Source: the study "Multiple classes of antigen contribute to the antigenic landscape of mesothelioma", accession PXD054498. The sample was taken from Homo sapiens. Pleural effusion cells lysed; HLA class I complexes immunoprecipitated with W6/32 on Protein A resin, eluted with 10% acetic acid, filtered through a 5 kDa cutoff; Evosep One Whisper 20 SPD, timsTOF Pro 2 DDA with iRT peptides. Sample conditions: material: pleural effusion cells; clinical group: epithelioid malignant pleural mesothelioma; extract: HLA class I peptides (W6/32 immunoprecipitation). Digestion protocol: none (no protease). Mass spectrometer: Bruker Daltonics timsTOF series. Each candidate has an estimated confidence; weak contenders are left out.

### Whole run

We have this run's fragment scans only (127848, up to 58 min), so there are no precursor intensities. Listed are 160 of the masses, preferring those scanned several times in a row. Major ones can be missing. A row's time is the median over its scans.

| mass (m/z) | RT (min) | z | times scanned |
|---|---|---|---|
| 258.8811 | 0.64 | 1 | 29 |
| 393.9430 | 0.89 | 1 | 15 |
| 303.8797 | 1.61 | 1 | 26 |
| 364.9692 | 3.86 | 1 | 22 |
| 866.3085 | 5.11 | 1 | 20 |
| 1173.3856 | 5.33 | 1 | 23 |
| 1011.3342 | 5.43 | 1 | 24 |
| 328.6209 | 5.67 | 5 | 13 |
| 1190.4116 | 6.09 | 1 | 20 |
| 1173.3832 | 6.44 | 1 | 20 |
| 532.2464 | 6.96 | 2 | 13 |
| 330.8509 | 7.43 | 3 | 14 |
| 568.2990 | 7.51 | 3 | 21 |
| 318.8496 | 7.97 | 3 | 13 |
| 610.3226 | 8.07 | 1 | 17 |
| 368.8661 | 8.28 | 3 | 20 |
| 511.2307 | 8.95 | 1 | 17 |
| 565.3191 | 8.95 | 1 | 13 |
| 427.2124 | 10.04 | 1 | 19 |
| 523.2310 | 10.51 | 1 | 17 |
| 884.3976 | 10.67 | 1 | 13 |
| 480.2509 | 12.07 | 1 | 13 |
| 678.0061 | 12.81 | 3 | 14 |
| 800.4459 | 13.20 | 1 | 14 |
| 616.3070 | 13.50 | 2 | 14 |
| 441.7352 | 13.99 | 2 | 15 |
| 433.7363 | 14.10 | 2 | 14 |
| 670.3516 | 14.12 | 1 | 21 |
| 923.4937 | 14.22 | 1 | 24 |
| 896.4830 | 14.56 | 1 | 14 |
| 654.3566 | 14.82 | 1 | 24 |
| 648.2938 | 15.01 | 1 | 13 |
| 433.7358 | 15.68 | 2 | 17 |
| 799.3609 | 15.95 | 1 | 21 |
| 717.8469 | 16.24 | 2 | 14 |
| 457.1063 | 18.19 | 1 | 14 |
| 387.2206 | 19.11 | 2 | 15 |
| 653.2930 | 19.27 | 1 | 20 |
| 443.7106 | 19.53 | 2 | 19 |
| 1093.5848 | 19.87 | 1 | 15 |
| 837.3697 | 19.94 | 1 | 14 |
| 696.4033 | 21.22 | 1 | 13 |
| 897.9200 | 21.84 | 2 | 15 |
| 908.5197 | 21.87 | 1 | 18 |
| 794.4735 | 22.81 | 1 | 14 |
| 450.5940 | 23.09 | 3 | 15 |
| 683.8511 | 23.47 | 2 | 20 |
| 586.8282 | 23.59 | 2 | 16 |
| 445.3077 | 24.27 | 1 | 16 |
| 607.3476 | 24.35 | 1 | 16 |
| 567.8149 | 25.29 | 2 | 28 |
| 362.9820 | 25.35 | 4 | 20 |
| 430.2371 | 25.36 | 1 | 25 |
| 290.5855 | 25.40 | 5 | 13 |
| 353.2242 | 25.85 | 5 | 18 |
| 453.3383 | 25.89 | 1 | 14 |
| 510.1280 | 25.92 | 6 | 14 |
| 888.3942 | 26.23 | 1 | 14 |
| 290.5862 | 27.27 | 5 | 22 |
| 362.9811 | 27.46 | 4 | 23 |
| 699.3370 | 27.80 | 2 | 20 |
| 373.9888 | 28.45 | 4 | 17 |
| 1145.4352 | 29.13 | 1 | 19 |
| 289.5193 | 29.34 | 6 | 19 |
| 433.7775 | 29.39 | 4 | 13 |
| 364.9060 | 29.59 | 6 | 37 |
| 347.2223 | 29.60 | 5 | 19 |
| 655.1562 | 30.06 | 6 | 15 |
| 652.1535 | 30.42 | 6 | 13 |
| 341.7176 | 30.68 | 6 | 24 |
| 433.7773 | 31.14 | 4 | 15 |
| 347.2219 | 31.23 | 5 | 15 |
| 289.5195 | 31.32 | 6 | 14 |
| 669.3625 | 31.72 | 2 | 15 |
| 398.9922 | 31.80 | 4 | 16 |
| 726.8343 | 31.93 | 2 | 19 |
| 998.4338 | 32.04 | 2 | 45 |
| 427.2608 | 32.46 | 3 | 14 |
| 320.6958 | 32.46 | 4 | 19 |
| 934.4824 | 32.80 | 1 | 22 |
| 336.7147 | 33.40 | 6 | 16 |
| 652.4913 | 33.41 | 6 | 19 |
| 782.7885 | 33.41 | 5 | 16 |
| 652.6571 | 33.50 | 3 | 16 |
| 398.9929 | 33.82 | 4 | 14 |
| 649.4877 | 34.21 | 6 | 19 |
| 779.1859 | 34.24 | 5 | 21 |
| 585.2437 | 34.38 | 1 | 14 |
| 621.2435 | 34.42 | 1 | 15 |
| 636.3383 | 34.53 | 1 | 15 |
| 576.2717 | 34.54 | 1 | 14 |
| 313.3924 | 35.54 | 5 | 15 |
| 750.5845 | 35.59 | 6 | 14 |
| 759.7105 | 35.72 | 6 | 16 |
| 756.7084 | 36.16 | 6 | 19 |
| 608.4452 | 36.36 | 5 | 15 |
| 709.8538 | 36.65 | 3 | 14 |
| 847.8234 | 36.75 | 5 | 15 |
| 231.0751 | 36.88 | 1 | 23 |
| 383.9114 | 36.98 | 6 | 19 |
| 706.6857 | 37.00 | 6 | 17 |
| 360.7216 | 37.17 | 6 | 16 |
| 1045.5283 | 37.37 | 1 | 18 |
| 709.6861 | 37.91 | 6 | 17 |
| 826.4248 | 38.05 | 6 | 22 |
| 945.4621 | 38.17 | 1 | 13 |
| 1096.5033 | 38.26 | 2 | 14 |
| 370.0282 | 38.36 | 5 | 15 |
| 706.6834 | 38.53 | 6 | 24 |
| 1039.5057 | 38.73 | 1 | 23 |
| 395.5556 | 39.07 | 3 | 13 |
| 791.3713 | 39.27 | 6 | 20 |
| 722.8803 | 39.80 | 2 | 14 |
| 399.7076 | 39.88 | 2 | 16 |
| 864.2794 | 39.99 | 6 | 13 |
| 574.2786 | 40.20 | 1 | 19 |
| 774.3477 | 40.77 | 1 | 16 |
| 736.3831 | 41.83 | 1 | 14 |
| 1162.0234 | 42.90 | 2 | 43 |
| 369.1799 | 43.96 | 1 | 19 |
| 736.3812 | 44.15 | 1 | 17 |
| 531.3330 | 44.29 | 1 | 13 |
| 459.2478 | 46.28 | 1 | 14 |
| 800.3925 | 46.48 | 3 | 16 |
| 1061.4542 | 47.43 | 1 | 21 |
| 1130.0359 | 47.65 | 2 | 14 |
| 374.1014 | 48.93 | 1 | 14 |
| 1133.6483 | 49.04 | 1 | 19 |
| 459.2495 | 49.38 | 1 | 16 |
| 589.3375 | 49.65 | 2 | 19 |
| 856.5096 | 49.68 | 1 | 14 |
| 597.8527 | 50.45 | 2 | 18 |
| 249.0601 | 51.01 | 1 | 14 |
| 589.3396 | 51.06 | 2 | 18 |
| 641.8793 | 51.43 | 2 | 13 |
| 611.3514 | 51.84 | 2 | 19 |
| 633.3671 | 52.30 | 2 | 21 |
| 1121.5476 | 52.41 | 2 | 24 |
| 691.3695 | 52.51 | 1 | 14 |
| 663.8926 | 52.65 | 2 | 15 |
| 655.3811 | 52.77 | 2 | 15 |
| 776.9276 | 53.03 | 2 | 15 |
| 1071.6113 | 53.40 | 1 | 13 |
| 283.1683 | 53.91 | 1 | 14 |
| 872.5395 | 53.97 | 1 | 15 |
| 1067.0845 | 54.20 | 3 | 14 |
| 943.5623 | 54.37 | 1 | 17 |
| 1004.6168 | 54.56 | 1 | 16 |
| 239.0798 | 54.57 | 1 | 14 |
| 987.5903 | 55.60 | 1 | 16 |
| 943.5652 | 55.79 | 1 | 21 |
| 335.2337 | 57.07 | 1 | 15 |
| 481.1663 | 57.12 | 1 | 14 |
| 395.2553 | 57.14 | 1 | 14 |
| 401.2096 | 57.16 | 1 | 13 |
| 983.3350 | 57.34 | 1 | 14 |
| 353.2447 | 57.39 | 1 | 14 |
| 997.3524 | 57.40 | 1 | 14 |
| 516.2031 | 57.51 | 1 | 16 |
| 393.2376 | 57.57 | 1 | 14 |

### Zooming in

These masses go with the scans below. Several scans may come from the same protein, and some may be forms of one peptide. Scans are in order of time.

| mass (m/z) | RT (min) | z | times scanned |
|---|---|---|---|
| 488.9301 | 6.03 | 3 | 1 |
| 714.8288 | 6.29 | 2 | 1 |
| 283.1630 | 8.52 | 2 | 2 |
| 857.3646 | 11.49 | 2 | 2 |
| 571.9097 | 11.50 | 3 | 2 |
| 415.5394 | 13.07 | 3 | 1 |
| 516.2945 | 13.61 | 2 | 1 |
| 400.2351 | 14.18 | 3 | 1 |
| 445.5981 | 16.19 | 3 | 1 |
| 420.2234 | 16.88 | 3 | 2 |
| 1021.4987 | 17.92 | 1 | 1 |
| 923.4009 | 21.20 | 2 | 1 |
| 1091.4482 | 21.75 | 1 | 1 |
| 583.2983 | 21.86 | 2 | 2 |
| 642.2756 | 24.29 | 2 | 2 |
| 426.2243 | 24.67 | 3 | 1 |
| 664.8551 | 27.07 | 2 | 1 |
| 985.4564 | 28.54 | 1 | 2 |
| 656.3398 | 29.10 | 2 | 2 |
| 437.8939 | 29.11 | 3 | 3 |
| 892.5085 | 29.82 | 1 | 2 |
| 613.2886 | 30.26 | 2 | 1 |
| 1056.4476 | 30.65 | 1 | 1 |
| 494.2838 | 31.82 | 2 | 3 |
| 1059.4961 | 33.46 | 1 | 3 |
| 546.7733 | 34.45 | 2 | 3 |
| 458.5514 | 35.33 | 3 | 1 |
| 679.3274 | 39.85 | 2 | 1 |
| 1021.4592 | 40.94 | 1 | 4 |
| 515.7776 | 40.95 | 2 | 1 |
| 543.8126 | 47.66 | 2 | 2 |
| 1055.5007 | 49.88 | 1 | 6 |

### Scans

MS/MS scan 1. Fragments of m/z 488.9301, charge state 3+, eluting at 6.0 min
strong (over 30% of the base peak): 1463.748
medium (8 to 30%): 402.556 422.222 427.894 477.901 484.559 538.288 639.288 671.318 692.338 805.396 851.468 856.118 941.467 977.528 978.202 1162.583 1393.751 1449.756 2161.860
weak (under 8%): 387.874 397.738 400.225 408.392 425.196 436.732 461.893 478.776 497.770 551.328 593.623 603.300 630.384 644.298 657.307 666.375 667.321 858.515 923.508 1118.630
Ions assigned: 425.196: y3 +DKY, 538.288: y4 +I, 666.375: y5 +K, 397.738: y6(2+) +K, 923.508: y7 +E, 1393.751: y11, 671.318: b6
Candidate peptides:
* AEKNVEKKIDKY - 0.90

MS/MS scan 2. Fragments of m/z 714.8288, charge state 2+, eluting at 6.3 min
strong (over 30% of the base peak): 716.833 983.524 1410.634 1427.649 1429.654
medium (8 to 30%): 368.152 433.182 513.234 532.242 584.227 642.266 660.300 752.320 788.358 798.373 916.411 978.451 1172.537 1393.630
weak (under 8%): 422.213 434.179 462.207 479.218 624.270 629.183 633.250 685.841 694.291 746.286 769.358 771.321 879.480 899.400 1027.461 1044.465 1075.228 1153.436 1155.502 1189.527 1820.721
Ions assigned: 433.182: y4, 532.242: y5 +V, 660.300: y7 +GA, 788.358: y8 +Q, 916.411: y9 +Q, 1044.465: y10 +Q, 1172.537: y11 +Q, 513.234: b4, 769.358: b6 +QQ, 771.321: y8-17, 899.400: y9-17, 1027.461: y10-17, 1155.502: y11-17, 368.152: b3-17, 624.270: b5-17, 752.320: b6-17, 978.451: b9-18, 434.179: y4 isotope
Candidate peptides:
* QQQQQQGAVGHGY - 0.99

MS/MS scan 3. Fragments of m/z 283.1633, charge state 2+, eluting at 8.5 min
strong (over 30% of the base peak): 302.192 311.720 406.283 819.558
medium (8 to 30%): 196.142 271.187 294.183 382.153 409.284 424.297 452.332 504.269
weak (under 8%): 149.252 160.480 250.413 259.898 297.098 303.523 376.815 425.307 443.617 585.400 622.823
Ions assigned: none
Candidate peptides: no confident match

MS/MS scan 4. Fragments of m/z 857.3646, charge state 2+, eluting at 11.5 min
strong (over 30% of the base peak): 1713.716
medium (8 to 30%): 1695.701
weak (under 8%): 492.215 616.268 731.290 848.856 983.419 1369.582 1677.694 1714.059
Ions assigned: 616.268: y4, 731.290: y5 +D, 492.215: b4, 983.419: b8, 1369.582: b11 +DRD, 848.856: parent-17(2+), 1713.716: parent
Candidate peptides:
* RGYDRGYDDRDYY - 0.90

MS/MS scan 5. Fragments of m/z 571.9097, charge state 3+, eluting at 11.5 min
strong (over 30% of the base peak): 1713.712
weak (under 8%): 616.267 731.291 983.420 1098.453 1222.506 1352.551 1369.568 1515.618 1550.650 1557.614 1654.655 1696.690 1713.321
Same neutral mass as scan 4, in a different charge state and at about the same time. Recurring here: scan 4's b8, b11, y4 and y5.
Ions assigned: 616.267: y4, 731.291: y5 +D, 1222.506: y9, 1557.614: y12 +GYD, 983.420: b8, 1098.453: b9 +D, 1369.568: b11 +RD, 1352.551: b11-17, 1515.618: b12-17, 1713.712: parent
Candidate peptides:
* RGYDRGYDDRDYY - 0.90

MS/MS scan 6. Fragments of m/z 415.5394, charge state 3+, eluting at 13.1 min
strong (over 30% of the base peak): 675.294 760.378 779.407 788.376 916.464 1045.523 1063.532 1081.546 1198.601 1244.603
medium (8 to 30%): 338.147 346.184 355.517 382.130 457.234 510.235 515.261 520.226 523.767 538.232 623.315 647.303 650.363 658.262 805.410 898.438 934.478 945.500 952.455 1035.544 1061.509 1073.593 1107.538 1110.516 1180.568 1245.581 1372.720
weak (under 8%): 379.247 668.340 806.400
Ions assigned: 457.234: y3 +KFY, 1107.538: y8, 382.130: b3 +HED, 538.232: b4 +R, 675.294: b5 +H, 338.147: b5(2+), 788.376: b6 +I, 916.464: b7 +K, 1063.532: b8 +F, 520.226: b4-18, 658.262: b5-17, 898.438: b7-18, 1045.523: b8-18, 523.767: b8-17(2+), 510.235: a4, 647.303: a5, 760.378: a6, 1035.544: a8, 1244.603: parent, 379.247: int. HIK
Candidate peptides:
* HEDRHIKFY - 0.99

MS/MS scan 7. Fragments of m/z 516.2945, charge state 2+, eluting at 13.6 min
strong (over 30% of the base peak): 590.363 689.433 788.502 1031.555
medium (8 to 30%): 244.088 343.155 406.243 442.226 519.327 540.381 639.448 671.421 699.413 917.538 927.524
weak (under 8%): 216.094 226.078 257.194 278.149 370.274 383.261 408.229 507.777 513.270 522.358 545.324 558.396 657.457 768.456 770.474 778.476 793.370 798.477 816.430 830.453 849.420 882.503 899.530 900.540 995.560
Ions assigned: 278.149: y2 +KM, 406.243: y3 +K, 519.327: y4 +I, 590.363: y5 +A, 689.433: y6 +V, 788.502: y7 +V, 917.538: y8 +E, 244.088: b2 +NE, 343.155: b3 +V, 442.226: b4 +V, 513.270: b5 +A, 899.530: y8-18, 226.078: b2-18, 216.094: a2, 507.777: parent-17(2+), 257.194: int. KK, 370.274: int. IKK, 383.261: int. VVAI
Candidate peptides:
* NEVVAIKKM - 0.99

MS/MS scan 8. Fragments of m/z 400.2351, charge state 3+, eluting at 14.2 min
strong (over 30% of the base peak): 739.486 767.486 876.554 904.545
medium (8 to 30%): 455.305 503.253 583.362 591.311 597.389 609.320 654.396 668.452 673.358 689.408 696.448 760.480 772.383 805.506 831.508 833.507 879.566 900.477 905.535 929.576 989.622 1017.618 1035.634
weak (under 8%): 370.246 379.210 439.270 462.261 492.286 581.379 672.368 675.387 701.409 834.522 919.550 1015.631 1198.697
Ions assigned: 503.253: y4, 673.358: y6 +GI, 455.305: b4, 583.362: b6 +AG, 696.448: b7 +I, 767.486: b8 +A, 904.545: b9 +H, 1017.618: b10 +L, 668.452: a7, 739.486: a8, 876.554: a9, 989.622: a10, 1198.697: parent, 370.246: int. KAGI, 379.210: int. GIAH, 905.535: b9 isotope
Candidate peptides:
* AVRKAGIAHLY - 0.80
* AVRKAGLAHLY - 0.20

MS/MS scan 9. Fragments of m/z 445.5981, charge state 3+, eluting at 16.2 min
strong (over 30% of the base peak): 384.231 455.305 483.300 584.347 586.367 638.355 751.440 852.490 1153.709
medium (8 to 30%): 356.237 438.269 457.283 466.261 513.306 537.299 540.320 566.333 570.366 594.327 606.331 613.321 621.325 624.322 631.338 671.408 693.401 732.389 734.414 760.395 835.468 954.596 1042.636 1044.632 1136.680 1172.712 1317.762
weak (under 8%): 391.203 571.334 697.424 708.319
Ions assigned: 537.299: y4, 638.355: y5 +T, 751.440: y6 +I, 852.490: y7 +T, 384.231: b3 +RLN, 483.300: b4 +V, 584.347: b5 +T, 697.424: b6 +I, 954.596: b8 +TR, 513.306: b9(2+) +A, 1153.709: b10 +K, 621.325: y5-17, 734.414: y6-17, 835.468: y7-17, 566.333: b5-18, 1136.680: b10-17, 356.237: a3, 455.305: a4, 457.283: int. TRAK
Candidate peptides:
* RLNVTITRAKY - 0.99

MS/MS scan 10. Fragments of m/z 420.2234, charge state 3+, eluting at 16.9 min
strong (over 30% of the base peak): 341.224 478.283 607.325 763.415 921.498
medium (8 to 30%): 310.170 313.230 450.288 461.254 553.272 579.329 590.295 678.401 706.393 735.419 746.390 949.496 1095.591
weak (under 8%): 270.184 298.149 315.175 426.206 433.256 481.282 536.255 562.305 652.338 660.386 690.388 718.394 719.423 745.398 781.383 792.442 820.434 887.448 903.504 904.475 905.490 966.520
Ions assigned: 310.170: y2 +KY, 553.272: y4 +GW, 652.338: y5 +V, 781.383: y6 +E, 341.224: b3 +RLA, 478.283: b4 +H, 607.325: b5 +E, 706.393: b6 +V, 763.415: b7 +G, 949.496: b8 +W, 461.254: b4-17, 590.295: b5-17, 745.398: b7-18, 746.390: b7-17, 313.230: a3, 450.288: a4, 579.329: a5, 678.401: a6, 735.419: a7, 921.498: a8, 315.175: int. WK
Candidate peptides:
* RLAHEVGWKY - 0.99

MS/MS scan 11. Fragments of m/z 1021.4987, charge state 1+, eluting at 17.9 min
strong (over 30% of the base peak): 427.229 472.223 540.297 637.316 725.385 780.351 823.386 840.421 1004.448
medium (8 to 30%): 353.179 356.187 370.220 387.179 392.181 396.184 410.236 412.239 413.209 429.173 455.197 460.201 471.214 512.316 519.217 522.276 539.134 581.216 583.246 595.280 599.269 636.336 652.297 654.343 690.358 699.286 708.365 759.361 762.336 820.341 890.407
Ions assigned: 595.280: y5, 652.297: y6 +G, 780.351: y7 +Q, 370.220: b3 +IQQ, 427.229: b4 +G, 540.297: b5 +L, 654.343: b6 +N, 725.385: b7 +A, 840.421: b8 +D, 762.336: y7-18, 890.407: y8-18, 636.336: b6-18, 637.316: b6-17, 708.365: b7-17, 823.386: b8-17, 512.316: a5, 1004.448: parent-17, 356.187: int. GLNA, 413.209: int. QGLN
Candidate peptides:
* IQQGLNADY - 0.90

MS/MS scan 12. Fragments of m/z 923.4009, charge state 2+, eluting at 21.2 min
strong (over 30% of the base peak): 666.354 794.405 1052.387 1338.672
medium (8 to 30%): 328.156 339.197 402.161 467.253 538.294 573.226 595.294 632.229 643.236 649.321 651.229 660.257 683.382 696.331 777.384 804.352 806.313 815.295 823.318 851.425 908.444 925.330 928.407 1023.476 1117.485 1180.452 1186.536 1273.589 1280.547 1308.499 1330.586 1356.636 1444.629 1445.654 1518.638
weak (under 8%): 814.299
Ions assigned: 402.161: y3 +YGY, 573.226: y5 +GN, 660.257: y6 +S, 823.318: y7 +Y, 1052.387: y10 +GGD, 1180.452: y11 +Q, 1308.499: y12 +Q, 1518.638: y14 +PL, 328.156: b3 +AQQ, 538.294: b5 +PL, 666.354: b6 +Q, 794.405: b7 +Q, 851.425: b8 +G, 908.444: b9 +G, 1023.476: b10 +D, 1186.536: b11 +Y, 1330.586: b13 +SG, 1444.629: b14 +N, 643.236: y6-17, 649.321: b6-17, 777.384: b7-17, 339.197: int. QPL, 467.253: int. QQPL, 1445.654: b14 isotope
Candidate peptides:
* AQQPLQQGGDYSGNYGY - 0.99

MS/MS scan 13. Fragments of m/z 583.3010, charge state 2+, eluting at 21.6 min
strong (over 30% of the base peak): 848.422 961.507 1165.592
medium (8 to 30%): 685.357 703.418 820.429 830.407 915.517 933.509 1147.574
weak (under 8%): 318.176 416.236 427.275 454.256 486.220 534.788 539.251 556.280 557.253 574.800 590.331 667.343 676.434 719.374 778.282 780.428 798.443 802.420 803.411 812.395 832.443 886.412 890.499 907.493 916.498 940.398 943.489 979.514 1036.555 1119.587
Ions assigned: 318.176: y2 +LW, 907.493: y7, 454.256: y7(2+), 1036.555: y8 +E, 486.220: b4, 557.253: b5 +A, 685.357: b6 +K, 848.422: b7 +Y, 961.507: b8 +L, 890.499: y7-17, 539.251: b5-18, 667.343: b6-18, 830.407: b7-18, 943.489: b8-18, 820.429: a7, 933.509: a8, 574.800: parent-17(2+), 1165.592: parent, 427.275: int. ARAK
Candidate peptides:
* EEARAKYLW - 0.99

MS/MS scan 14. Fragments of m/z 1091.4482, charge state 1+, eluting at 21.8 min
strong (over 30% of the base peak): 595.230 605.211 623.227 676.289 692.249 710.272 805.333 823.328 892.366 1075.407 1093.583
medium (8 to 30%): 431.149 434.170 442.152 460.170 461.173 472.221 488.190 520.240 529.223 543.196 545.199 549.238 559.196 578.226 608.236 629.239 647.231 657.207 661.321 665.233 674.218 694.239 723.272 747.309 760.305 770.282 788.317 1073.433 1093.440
Ions assigned: 460.170: b4, 623.227: b5 +Y, 710.272: b6 +S, 823.328: b7 +L, 442.152: b4-18, 605.211: b5-18, 692.249: b6-18, 805.333: b7-18, 892.366: b8-18, 595.230: a5, 1073.433: parent-18
Candidate peptides:
* EESNYSLSY - 0.99

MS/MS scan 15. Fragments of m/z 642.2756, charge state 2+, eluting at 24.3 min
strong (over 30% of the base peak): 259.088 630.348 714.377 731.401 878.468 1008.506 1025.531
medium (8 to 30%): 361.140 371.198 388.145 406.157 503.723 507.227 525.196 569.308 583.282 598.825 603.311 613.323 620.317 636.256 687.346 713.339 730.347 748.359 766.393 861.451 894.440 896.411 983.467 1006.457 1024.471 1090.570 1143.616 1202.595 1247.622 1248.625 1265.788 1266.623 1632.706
Ions assigned: none
Candidate peptides: no confident match

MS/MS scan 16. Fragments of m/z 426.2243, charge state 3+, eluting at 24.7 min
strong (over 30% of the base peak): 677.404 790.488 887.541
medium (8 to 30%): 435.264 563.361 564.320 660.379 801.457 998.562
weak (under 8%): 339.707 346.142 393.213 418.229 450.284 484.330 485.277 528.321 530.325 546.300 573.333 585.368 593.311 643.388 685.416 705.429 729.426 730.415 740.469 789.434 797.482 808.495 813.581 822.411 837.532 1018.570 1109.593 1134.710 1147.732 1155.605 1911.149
Ions assigned: 435.264: y3 +RLF, 563.361: y4 +K, 677.404: y5 +N, 790.488: y6 +I, 887.541: y7 +P, 660.379: y5-17, 998.562: y8-18
Candidate peptides:
* MEEPINKRLF - 0.99

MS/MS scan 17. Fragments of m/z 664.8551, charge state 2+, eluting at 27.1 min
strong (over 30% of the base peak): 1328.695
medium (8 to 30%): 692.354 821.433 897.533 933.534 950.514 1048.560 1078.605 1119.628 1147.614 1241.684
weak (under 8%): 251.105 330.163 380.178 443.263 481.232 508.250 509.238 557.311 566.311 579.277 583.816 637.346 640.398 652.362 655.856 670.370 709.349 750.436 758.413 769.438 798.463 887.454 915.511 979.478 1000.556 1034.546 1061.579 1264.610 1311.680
Ions assigned: 637.346: y5, 750.436: y6 +L, 950.514: y8 +EA, 1078.605: y9 +K, 1241.684: y10 +Y, 251.105: b2 +SY, 508.250: b4 +KE, 579.277: b5 +A, 692.354: b6 +L, 933.534: b8 +KL, 1048.560: b9 +D, 1147.614: b10 +V, 1061.579: y9-17, 915.511: b8-18, 1119.628: a10, 655.856: parent-18(2+), 1328.695: parent
Candidate peptides:
* SYKEALKLDVY - 0.99

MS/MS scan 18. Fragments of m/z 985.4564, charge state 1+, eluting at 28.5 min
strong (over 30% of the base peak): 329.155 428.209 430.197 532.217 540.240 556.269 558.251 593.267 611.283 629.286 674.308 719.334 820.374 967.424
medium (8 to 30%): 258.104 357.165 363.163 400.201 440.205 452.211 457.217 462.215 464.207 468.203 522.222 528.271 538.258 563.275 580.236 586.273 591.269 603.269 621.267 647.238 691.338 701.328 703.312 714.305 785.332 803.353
Ions assigned: 430.197: y3 +YTF, 558.251: y4 +Q, 629.286: y5 +A, 258.104: b3 +GEA, 357.165: b4 +V, 428.209: b5 +A, 556.269: b6 +Q, 719.334: b7 +Y, 820.374: b8 +T, 540.240: y4-18, 611.283: y5-18, 538.258: b6-18, 701.328: b7-18, 803.353: b8-17, 528.271: a6, 691.338: a7, 967.424: parent-18, 363.163: int. AQY, 464.207: int. AQYT
Candidate peptides:
* GEAVAQYTF - 0.99

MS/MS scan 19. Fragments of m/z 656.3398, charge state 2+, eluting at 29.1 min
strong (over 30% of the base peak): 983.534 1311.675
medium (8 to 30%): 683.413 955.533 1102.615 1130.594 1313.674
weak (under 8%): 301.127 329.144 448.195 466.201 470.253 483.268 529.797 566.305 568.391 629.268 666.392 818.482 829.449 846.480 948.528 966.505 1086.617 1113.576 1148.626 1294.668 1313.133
Ions assigned: 329.144: y2 +FY, 466.201: y3 +H, 629.268: y4 +Y, 568.391: b5, 683.413: b6 +D, 846.480: b7 +Y, 983.534: b8 +H, 1130.594: b9 +F, 448.195: y3-18, 666.392: b6-17, 829.449: b7-17, 966.505: b8-17, 483.268: b8-18(2+), 1113.576: b9-17, 818.482: a7, 955.533: a8, 1102.615: a9, 1311.675: parent
Candidate peptides:
* RIKLGDYHFY - 0.99

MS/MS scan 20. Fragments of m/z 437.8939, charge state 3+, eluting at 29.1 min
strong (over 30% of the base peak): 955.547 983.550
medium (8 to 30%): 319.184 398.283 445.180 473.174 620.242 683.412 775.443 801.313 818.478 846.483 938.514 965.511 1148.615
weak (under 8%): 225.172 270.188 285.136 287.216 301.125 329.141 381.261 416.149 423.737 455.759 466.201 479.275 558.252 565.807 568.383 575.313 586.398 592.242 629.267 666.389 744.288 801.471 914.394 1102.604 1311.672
Same neutral mass as scan 19, at another charge and at about the same time. Recurring here: that scan's b5, b6, b7, b8, y2, y3 and y4.
Ions assigned: 329.141: y2 +FY, 466.201: y3 +H, 629.267: y4 +Y, 744.288: y5 +D, 801.313: y6 +G, 914.394: y7 +L, 270.188: b2 +RI, 398.283: b3 +K, 568.383: b5 +LG, 683.412: b6 +D, 846.483: b7 +Y, 423.737: b7(2+), 983.550: b8 +H, 565.807: b9(2+) +F, 381.261: b3-17, 666.389: b6-17, 965.511: b8-18, 818.478: a7, 955.547: a8, 1311.672: parent, 285.136: int. HF, 301.125: int. YH, 416.149: int. DYH, 473.174: int. GDYH
Candidate peptides:
* RIKLGDYHFY - 0.99

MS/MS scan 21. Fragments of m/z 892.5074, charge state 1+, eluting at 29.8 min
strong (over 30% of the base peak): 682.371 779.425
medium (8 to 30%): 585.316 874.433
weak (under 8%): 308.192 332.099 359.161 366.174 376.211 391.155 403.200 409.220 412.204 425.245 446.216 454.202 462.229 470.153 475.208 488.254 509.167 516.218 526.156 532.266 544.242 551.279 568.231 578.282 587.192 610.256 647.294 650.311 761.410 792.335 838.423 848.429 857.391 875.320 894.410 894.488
Ions assigned: 488.254: y5, 585.316: y6 +P, 682.371: y7 +P, 779.425: y8 +P, 308.192: b3 +LPP, 761.410: b8, 551.279: int. PPPTSA
Candidate peptides:
* LPPPPTSAL - 0.60
* LPPPPLTAS - 0.35

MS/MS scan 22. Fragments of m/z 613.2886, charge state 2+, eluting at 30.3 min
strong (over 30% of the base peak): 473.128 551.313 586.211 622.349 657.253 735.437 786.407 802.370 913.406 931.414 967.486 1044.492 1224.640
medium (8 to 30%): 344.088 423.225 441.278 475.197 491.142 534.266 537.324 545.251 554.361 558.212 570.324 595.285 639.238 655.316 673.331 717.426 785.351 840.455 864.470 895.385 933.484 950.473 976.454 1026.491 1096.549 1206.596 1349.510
Ions assigned: 423.225: y3 +QLY, 551.313: y4 +K, 622.349: y5 +A, 735.437: y6 +L, 864.470: y7 +E, 967.486: y8 +C, 1096.549: y9 +E, 491.142: b4, 931.414: b8, 1044.492: b9 +L, 950.473: y8-17, 344.088: b3-18, 473.128: b4-18, 586.211: b5-18, 657.253: b6-18, 785.351: b7-18, 913.406: b8-18, 1026.491: b9-18, 441.278: int. LAKQ
Candidate peptides:
* EECELAKQLY - 0.99

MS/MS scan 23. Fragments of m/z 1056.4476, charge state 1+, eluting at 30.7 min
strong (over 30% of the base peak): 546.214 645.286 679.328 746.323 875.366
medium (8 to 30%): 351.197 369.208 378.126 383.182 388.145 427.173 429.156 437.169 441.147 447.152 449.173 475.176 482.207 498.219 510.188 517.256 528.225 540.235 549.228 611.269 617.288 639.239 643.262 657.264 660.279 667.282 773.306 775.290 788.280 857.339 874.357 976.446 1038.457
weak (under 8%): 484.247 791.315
Ions assigned: 679.328: y6, 378.126: b3 +DFD, 475.176: b4 +P, 546.214: b5 +A, 645.286: b6 +V, 746.323: b7 +T, 875.366: b8 +E, 857.339: b8-18, 617.288: a6, 369.208: int. PAVT
Candidate peptides:
* DFDPAVTEY - 0.99

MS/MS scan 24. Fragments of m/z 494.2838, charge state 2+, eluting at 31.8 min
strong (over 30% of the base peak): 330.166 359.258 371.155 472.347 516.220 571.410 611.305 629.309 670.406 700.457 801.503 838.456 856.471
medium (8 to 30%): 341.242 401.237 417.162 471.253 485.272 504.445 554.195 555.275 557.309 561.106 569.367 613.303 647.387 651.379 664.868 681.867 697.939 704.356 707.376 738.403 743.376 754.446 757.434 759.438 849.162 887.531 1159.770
Ions assigned: 359.258: y3 +KVI, 472.347: y4 +L, 571.410: y5 +V, 700.457: y6 +E, 801.503: y7 +T, 417.162: b4, 516.220: b5 +V, 629.309: b6 +L, 856.471: b8 +KV, 611.305: b6-18, 838.456: b8-18, 485.272: parent-18(2+), 330.166: int. TEV
Candidate peptides:
* GETEVLKVI - 0.98

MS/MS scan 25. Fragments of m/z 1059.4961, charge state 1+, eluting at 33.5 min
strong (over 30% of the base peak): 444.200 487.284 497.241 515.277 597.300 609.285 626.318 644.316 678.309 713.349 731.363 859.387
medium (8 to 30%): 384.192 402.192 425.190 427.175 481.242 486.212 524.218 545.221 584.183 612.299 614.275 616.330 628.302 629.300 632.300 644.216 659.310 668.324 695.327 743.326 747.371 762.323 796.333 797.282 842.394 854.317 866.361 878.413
Ions assigned: 545.221: y4, 859.387: y7 +SNI, 402.192: b4, 515.277: b5 +I, 644.316: b6 +E, 731.363: b7 +S, 878.413: b8 +F, 384.192: b4-18, 626.318: b6-18, 713.349: b7-18, 487.284: a5, 616.330: a6, 444.200: int. SNIE
Candidate peptides:
* TVSNIESFY - 0.95

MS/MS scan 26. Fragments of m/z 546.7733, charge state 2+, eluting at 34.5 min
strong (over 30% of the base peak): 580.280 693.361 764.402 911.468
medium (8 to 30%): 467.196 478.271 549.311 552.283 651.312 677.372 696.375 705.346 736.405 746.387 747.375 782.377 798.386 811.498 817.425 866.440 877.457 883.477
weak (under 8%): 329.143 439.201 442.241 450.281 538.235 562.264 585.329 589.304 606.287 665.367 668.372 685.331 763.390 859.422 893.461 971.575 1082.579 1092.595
Ions assigned: 329.143: y2 +FY, 877.457: y8, 467.196: b5, 580.280: b6 +I, 693.361: b7 +L, 764.402: b8 +A, 911.468: b9 +F, 562.264: b6-18, 746.387: b8-18, 747.375: b8-17, 893.461: b9-18, 439.201: a5, 552.283: a6, 665.367: a7, 736.405: a8, 883.477: a9
Candidate peptides:
* SQGGHILAFY - 0.99

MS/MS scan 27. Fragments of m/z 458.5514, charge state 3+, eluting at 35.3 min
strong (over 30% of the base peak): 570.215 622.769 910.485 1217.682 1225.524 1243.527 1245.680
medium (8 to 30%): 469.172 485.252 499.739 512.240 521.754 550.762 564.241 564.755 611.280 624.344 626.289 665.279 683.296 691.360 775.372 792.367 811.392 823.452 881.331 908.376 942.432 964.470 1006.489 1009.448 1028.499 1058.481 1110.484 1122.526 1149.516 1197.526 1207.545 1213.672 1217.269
Ions assigned: 691.360: y5, 469.172: b4, 570.215: b5 +T, 683.296: b6 +L, 811.392: b7 +K, 942.432: b8 +M, 564.755: b9(2+) +W, 665.279: b6-18, 1110.484: b9-18, 1225.524: b10-17
Candidate peptides:
* SEDHTLKMWNL - 0.99

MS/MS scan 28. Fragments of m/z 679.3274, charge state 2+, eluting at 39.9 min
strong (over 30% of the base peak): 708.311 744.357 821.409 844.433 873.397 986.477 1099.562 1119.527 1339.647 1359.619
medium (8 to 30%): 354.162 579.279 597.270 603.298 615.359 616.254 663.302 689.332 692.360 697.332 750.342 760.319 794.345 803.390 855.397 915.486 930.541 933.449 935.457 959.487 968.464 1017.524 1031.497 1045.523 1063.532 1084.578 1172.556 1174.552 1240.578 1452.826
Ions assigned: 616.254: y5, 744.357: y6 +K, 873.397: y7 +E, 986.477: y8 +L, 1099.562: y9 +I, 1063.532: b9, 855.397: y7-18, 968.464: y8-18, 354.162: b3-18, 959.487: b8-17, 1045.523: b9-18, 1174.552: b10-18
Candidate peptides:
* EEILEKSFSEF - 0.99

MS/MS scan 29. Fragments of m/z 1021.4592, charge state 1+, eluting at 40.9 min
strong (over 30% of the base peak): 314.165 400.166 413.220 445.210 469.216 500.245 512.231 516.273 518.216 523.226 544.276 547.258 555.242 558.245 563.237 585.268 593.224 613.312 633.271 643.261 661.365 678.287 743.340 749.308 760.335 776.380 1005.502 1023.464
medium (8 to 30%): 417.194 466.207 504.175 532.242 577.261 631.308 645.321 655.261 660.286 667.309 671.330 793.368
Ions assigned: 577.261: y5, 314.165: b3 +AEL, 445.210: b4 +M, 544.276: b5 +V, 631.308: b6 +S, 760.335: b7 +E, 613.312: b6-18
Candidate peptides:
* AELMVSEGW - 0.99

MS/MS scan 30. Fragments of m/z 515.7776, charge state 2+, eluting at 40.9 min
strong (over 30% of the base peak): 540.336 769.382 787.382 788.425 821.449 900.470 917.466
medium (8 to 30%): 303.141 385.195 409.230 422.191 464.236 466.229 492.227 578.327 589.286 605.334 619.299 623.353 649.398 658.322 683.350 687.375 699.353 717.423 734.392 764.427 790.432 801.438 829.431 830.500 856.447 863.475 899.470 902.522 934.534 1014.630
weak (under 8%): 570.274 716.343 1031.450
Ions assigned: 303.141: y2 +HF, 687.375: y6, 788.425: y7 +T, 917.466: y8 +E, 899.470: y8-18
Candidate peptides:
* IETGTLLHF - 0.90

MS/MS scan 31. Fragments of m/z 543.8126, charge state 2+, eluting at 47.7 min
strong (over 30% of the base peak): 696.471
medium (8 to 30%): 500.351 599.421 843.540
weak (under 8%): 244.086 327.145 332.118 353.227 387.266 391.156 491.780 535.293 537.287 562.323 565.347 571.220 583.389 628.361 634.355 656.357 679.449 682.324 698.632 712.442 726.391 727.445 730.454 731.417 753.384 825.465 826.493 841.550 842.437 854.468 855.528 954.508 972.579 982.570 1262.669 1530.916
Ions assigned: 387.266: y3 +VRL, 500.351: y4 +I, 599.421: y5 +V, 696.471: y6 +P, 843.540: y7 +F, 972.579: y8 +E, 244.086: b2 +NE, 391.156: b3 +F, 679.449: y6-17, 826.493: y7-17, 535.293: parent-17(2+)
Candidate peptides:
* NEFPVIVRL - 0.99

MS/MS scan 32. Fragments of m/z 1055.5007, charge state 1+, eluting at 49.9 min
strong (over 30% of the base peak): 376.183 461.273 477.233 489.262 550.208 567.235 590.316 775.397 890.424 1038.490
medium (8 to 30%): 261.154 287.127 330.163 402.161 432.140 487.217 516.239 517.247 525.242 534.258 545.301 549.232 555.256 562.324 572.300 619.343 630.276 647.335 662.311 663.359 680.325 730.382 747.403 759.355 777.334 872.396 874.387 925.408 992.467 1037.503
Ions assigned: 567.235: y5, 680.325: y6 +I, 261.154: b2 +LF, 376.183: b3 +D, 489.262: b4 +I, 590.316: b5 +T, 647.335: b6 +G, 775.397: b7 +Q, 890.424: b8 +D, 549.232: y5-18, 550.208: y5-17, 662.311: y6-18, 777.334: y7-18, 925.408: y8-17, 572.300: b5-18, 872.396: b8-18, 461.273: a4, 562.324: a5, 619.343: a6, 747.403: a7, 1037.503: parent-18, 1038.490: parent-17, 330.163: int. DIT, 402.161: int. TGQD, 477.233: int. FDIT
Candidate peptides:
* LFDITGQDF - 0.99

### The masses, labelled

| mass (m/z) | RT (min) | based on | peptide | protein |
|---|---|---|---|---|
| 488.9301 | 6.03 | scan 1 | AEKNVEKKIDKY | RPL13A |
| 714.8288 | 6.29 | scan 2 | QQQQQQGAVGHGY | AMOTL1 |
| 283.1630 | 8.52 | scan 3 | unassigned | - |
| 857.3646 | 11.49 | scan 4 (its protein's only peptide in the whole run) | RGYDRGYDDRDYY | TRA2B (rests on one peptide) |
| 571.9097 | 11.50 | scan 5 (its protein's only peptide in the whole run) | RGYDRGYDDRDYY | TRA2B (rests on one peptide) |
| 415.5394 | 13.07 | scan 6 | HEDRHIKFY | STRN |
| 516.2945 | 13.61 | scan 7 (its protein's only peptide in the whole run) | NEVVAIKKM | TAOK1 (rests on one peptide) |
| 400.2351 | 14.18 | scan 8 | AVRKAGIAHLY (I or L uncertain) | FBP1 (or a close relative) |
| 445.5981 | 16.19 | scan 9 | RLNVTITRAKY | SETX |
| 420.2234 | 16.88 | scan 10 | RLAHEVGWKY | RPL13A |
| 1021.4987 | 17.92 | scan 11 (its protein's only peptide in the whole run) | IQQGLNADY | CD99L2 (rests on one peptide) |
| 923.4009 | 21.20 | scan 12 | AQQPLQQGGDYSGNYGY | HNRNPR |
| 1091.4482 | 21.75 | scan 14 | EESNYSLSY | TAF1B |
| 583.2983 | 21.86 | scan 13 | EEARAKYLW | TAF1B |
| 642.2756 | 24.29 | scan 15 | unassigned | - |
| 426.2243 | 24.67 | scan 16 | MEEPINKRLF | CDC16 |
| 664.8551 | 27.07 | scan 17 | SYKEALKLDVY | CDC16 |
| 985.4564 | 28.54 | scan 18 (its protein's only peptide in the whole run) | GEAVAQYTF | SORBS3 (rests on one peptide) |
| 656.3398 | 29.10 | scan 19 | RIKLGDYHFY | SEL1L |
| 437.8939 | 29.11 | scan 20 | RIKLGDYHFY | SEL1L |
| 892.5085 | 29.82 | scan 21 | LPPPPTSAL (uncertain) | AMOTL1, if the peptide is right |
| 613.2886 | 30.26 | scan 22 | EECELAKQLY | SETX |
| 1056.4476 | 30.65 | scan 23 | DFDPAVTEY | FBP1 |
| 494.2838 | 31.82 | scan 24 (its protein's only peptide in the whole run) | GETEVLKVI | NSA2 (rests on one peptide) |
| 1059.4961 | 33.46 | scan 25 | TVSNIESFY | SETX |
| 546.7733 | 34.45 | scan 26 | SQGGHILAFY | SEL1L |
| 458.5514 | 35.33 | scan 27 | SEDHTLKMWNL | STRN |
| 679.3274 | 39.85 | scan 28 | EEILEKSFSEF | HNRNPR |
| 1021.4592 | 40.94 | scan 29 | AELMVSEGW | GLA |
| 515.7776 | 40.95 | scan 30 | IETGTLLHF | LRRK1 |
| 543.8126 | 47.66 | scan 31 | NEFPVIVRL | LRRK1 |
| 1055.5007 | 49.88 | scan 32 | LFDITGQDF | SETX |

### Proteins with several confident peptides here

- Scans 1 and 10: 2 peptides of Large ribosomal subunit protein uL13 (RPL13A, P40429). These scans cover residues 140-149 and 181-192 of its 203 residues.
- Scans 6 and 27: 2 peptides of Striatin (STRN, O43815). These scans cover residues 482-492 and 683-691 of its 780 residues.
- Scans 8 and 23: 2 peptides of Fructose-1,6-bisphosphatase 1 (FBP1, P09467). These scans cover residues 48-58 and 219-227 of its 338 residues. 1 of the peptides could also come from a close relative.
- Scans 9, 22, 25 and 32: 4 peptides of Probable helicase senataxin (SETX, Q7Z333). These scans cover residues 98-106, 816-824, 1795-1804 and 2407-2417 of its 2677 residues.
- Scans 12 and 28: 2 peptides of Heterogeneous nuclear ribonucleoprotein R (HNRNPR, O43390). These scans cover residues 354-364 and 600-616 of its 633 residues.
- Scans 13 and 14: 2 peptides of TATA box-binding protein-associated factor RNA polymerase I subunit B (TAF1B, Q53T94). These scans cover residues 419-427 and 531-539 of its 588 residues.
- Scans 16 and 17: 2 peptides of Cell division cycle protein 16 homolog (CDC16, Q13042). These scans cover residues 95-104 and 152-162 of its 620 residues.
- Scans 19, 20 and 26: 2 peptides of Protein sel-1 homolog 1 (SEL1L, Q9UBV2). These scans cover residues 514-523 and 630-639 of its 794 residues.
- Scans 30 and 31: 2 peptides of Leucine-rich repeat serine/threonine-protein kinase 1 (LRRK1, Q38SD2). These scans cover residues 188-196 and 901-909 of its 2015 residues.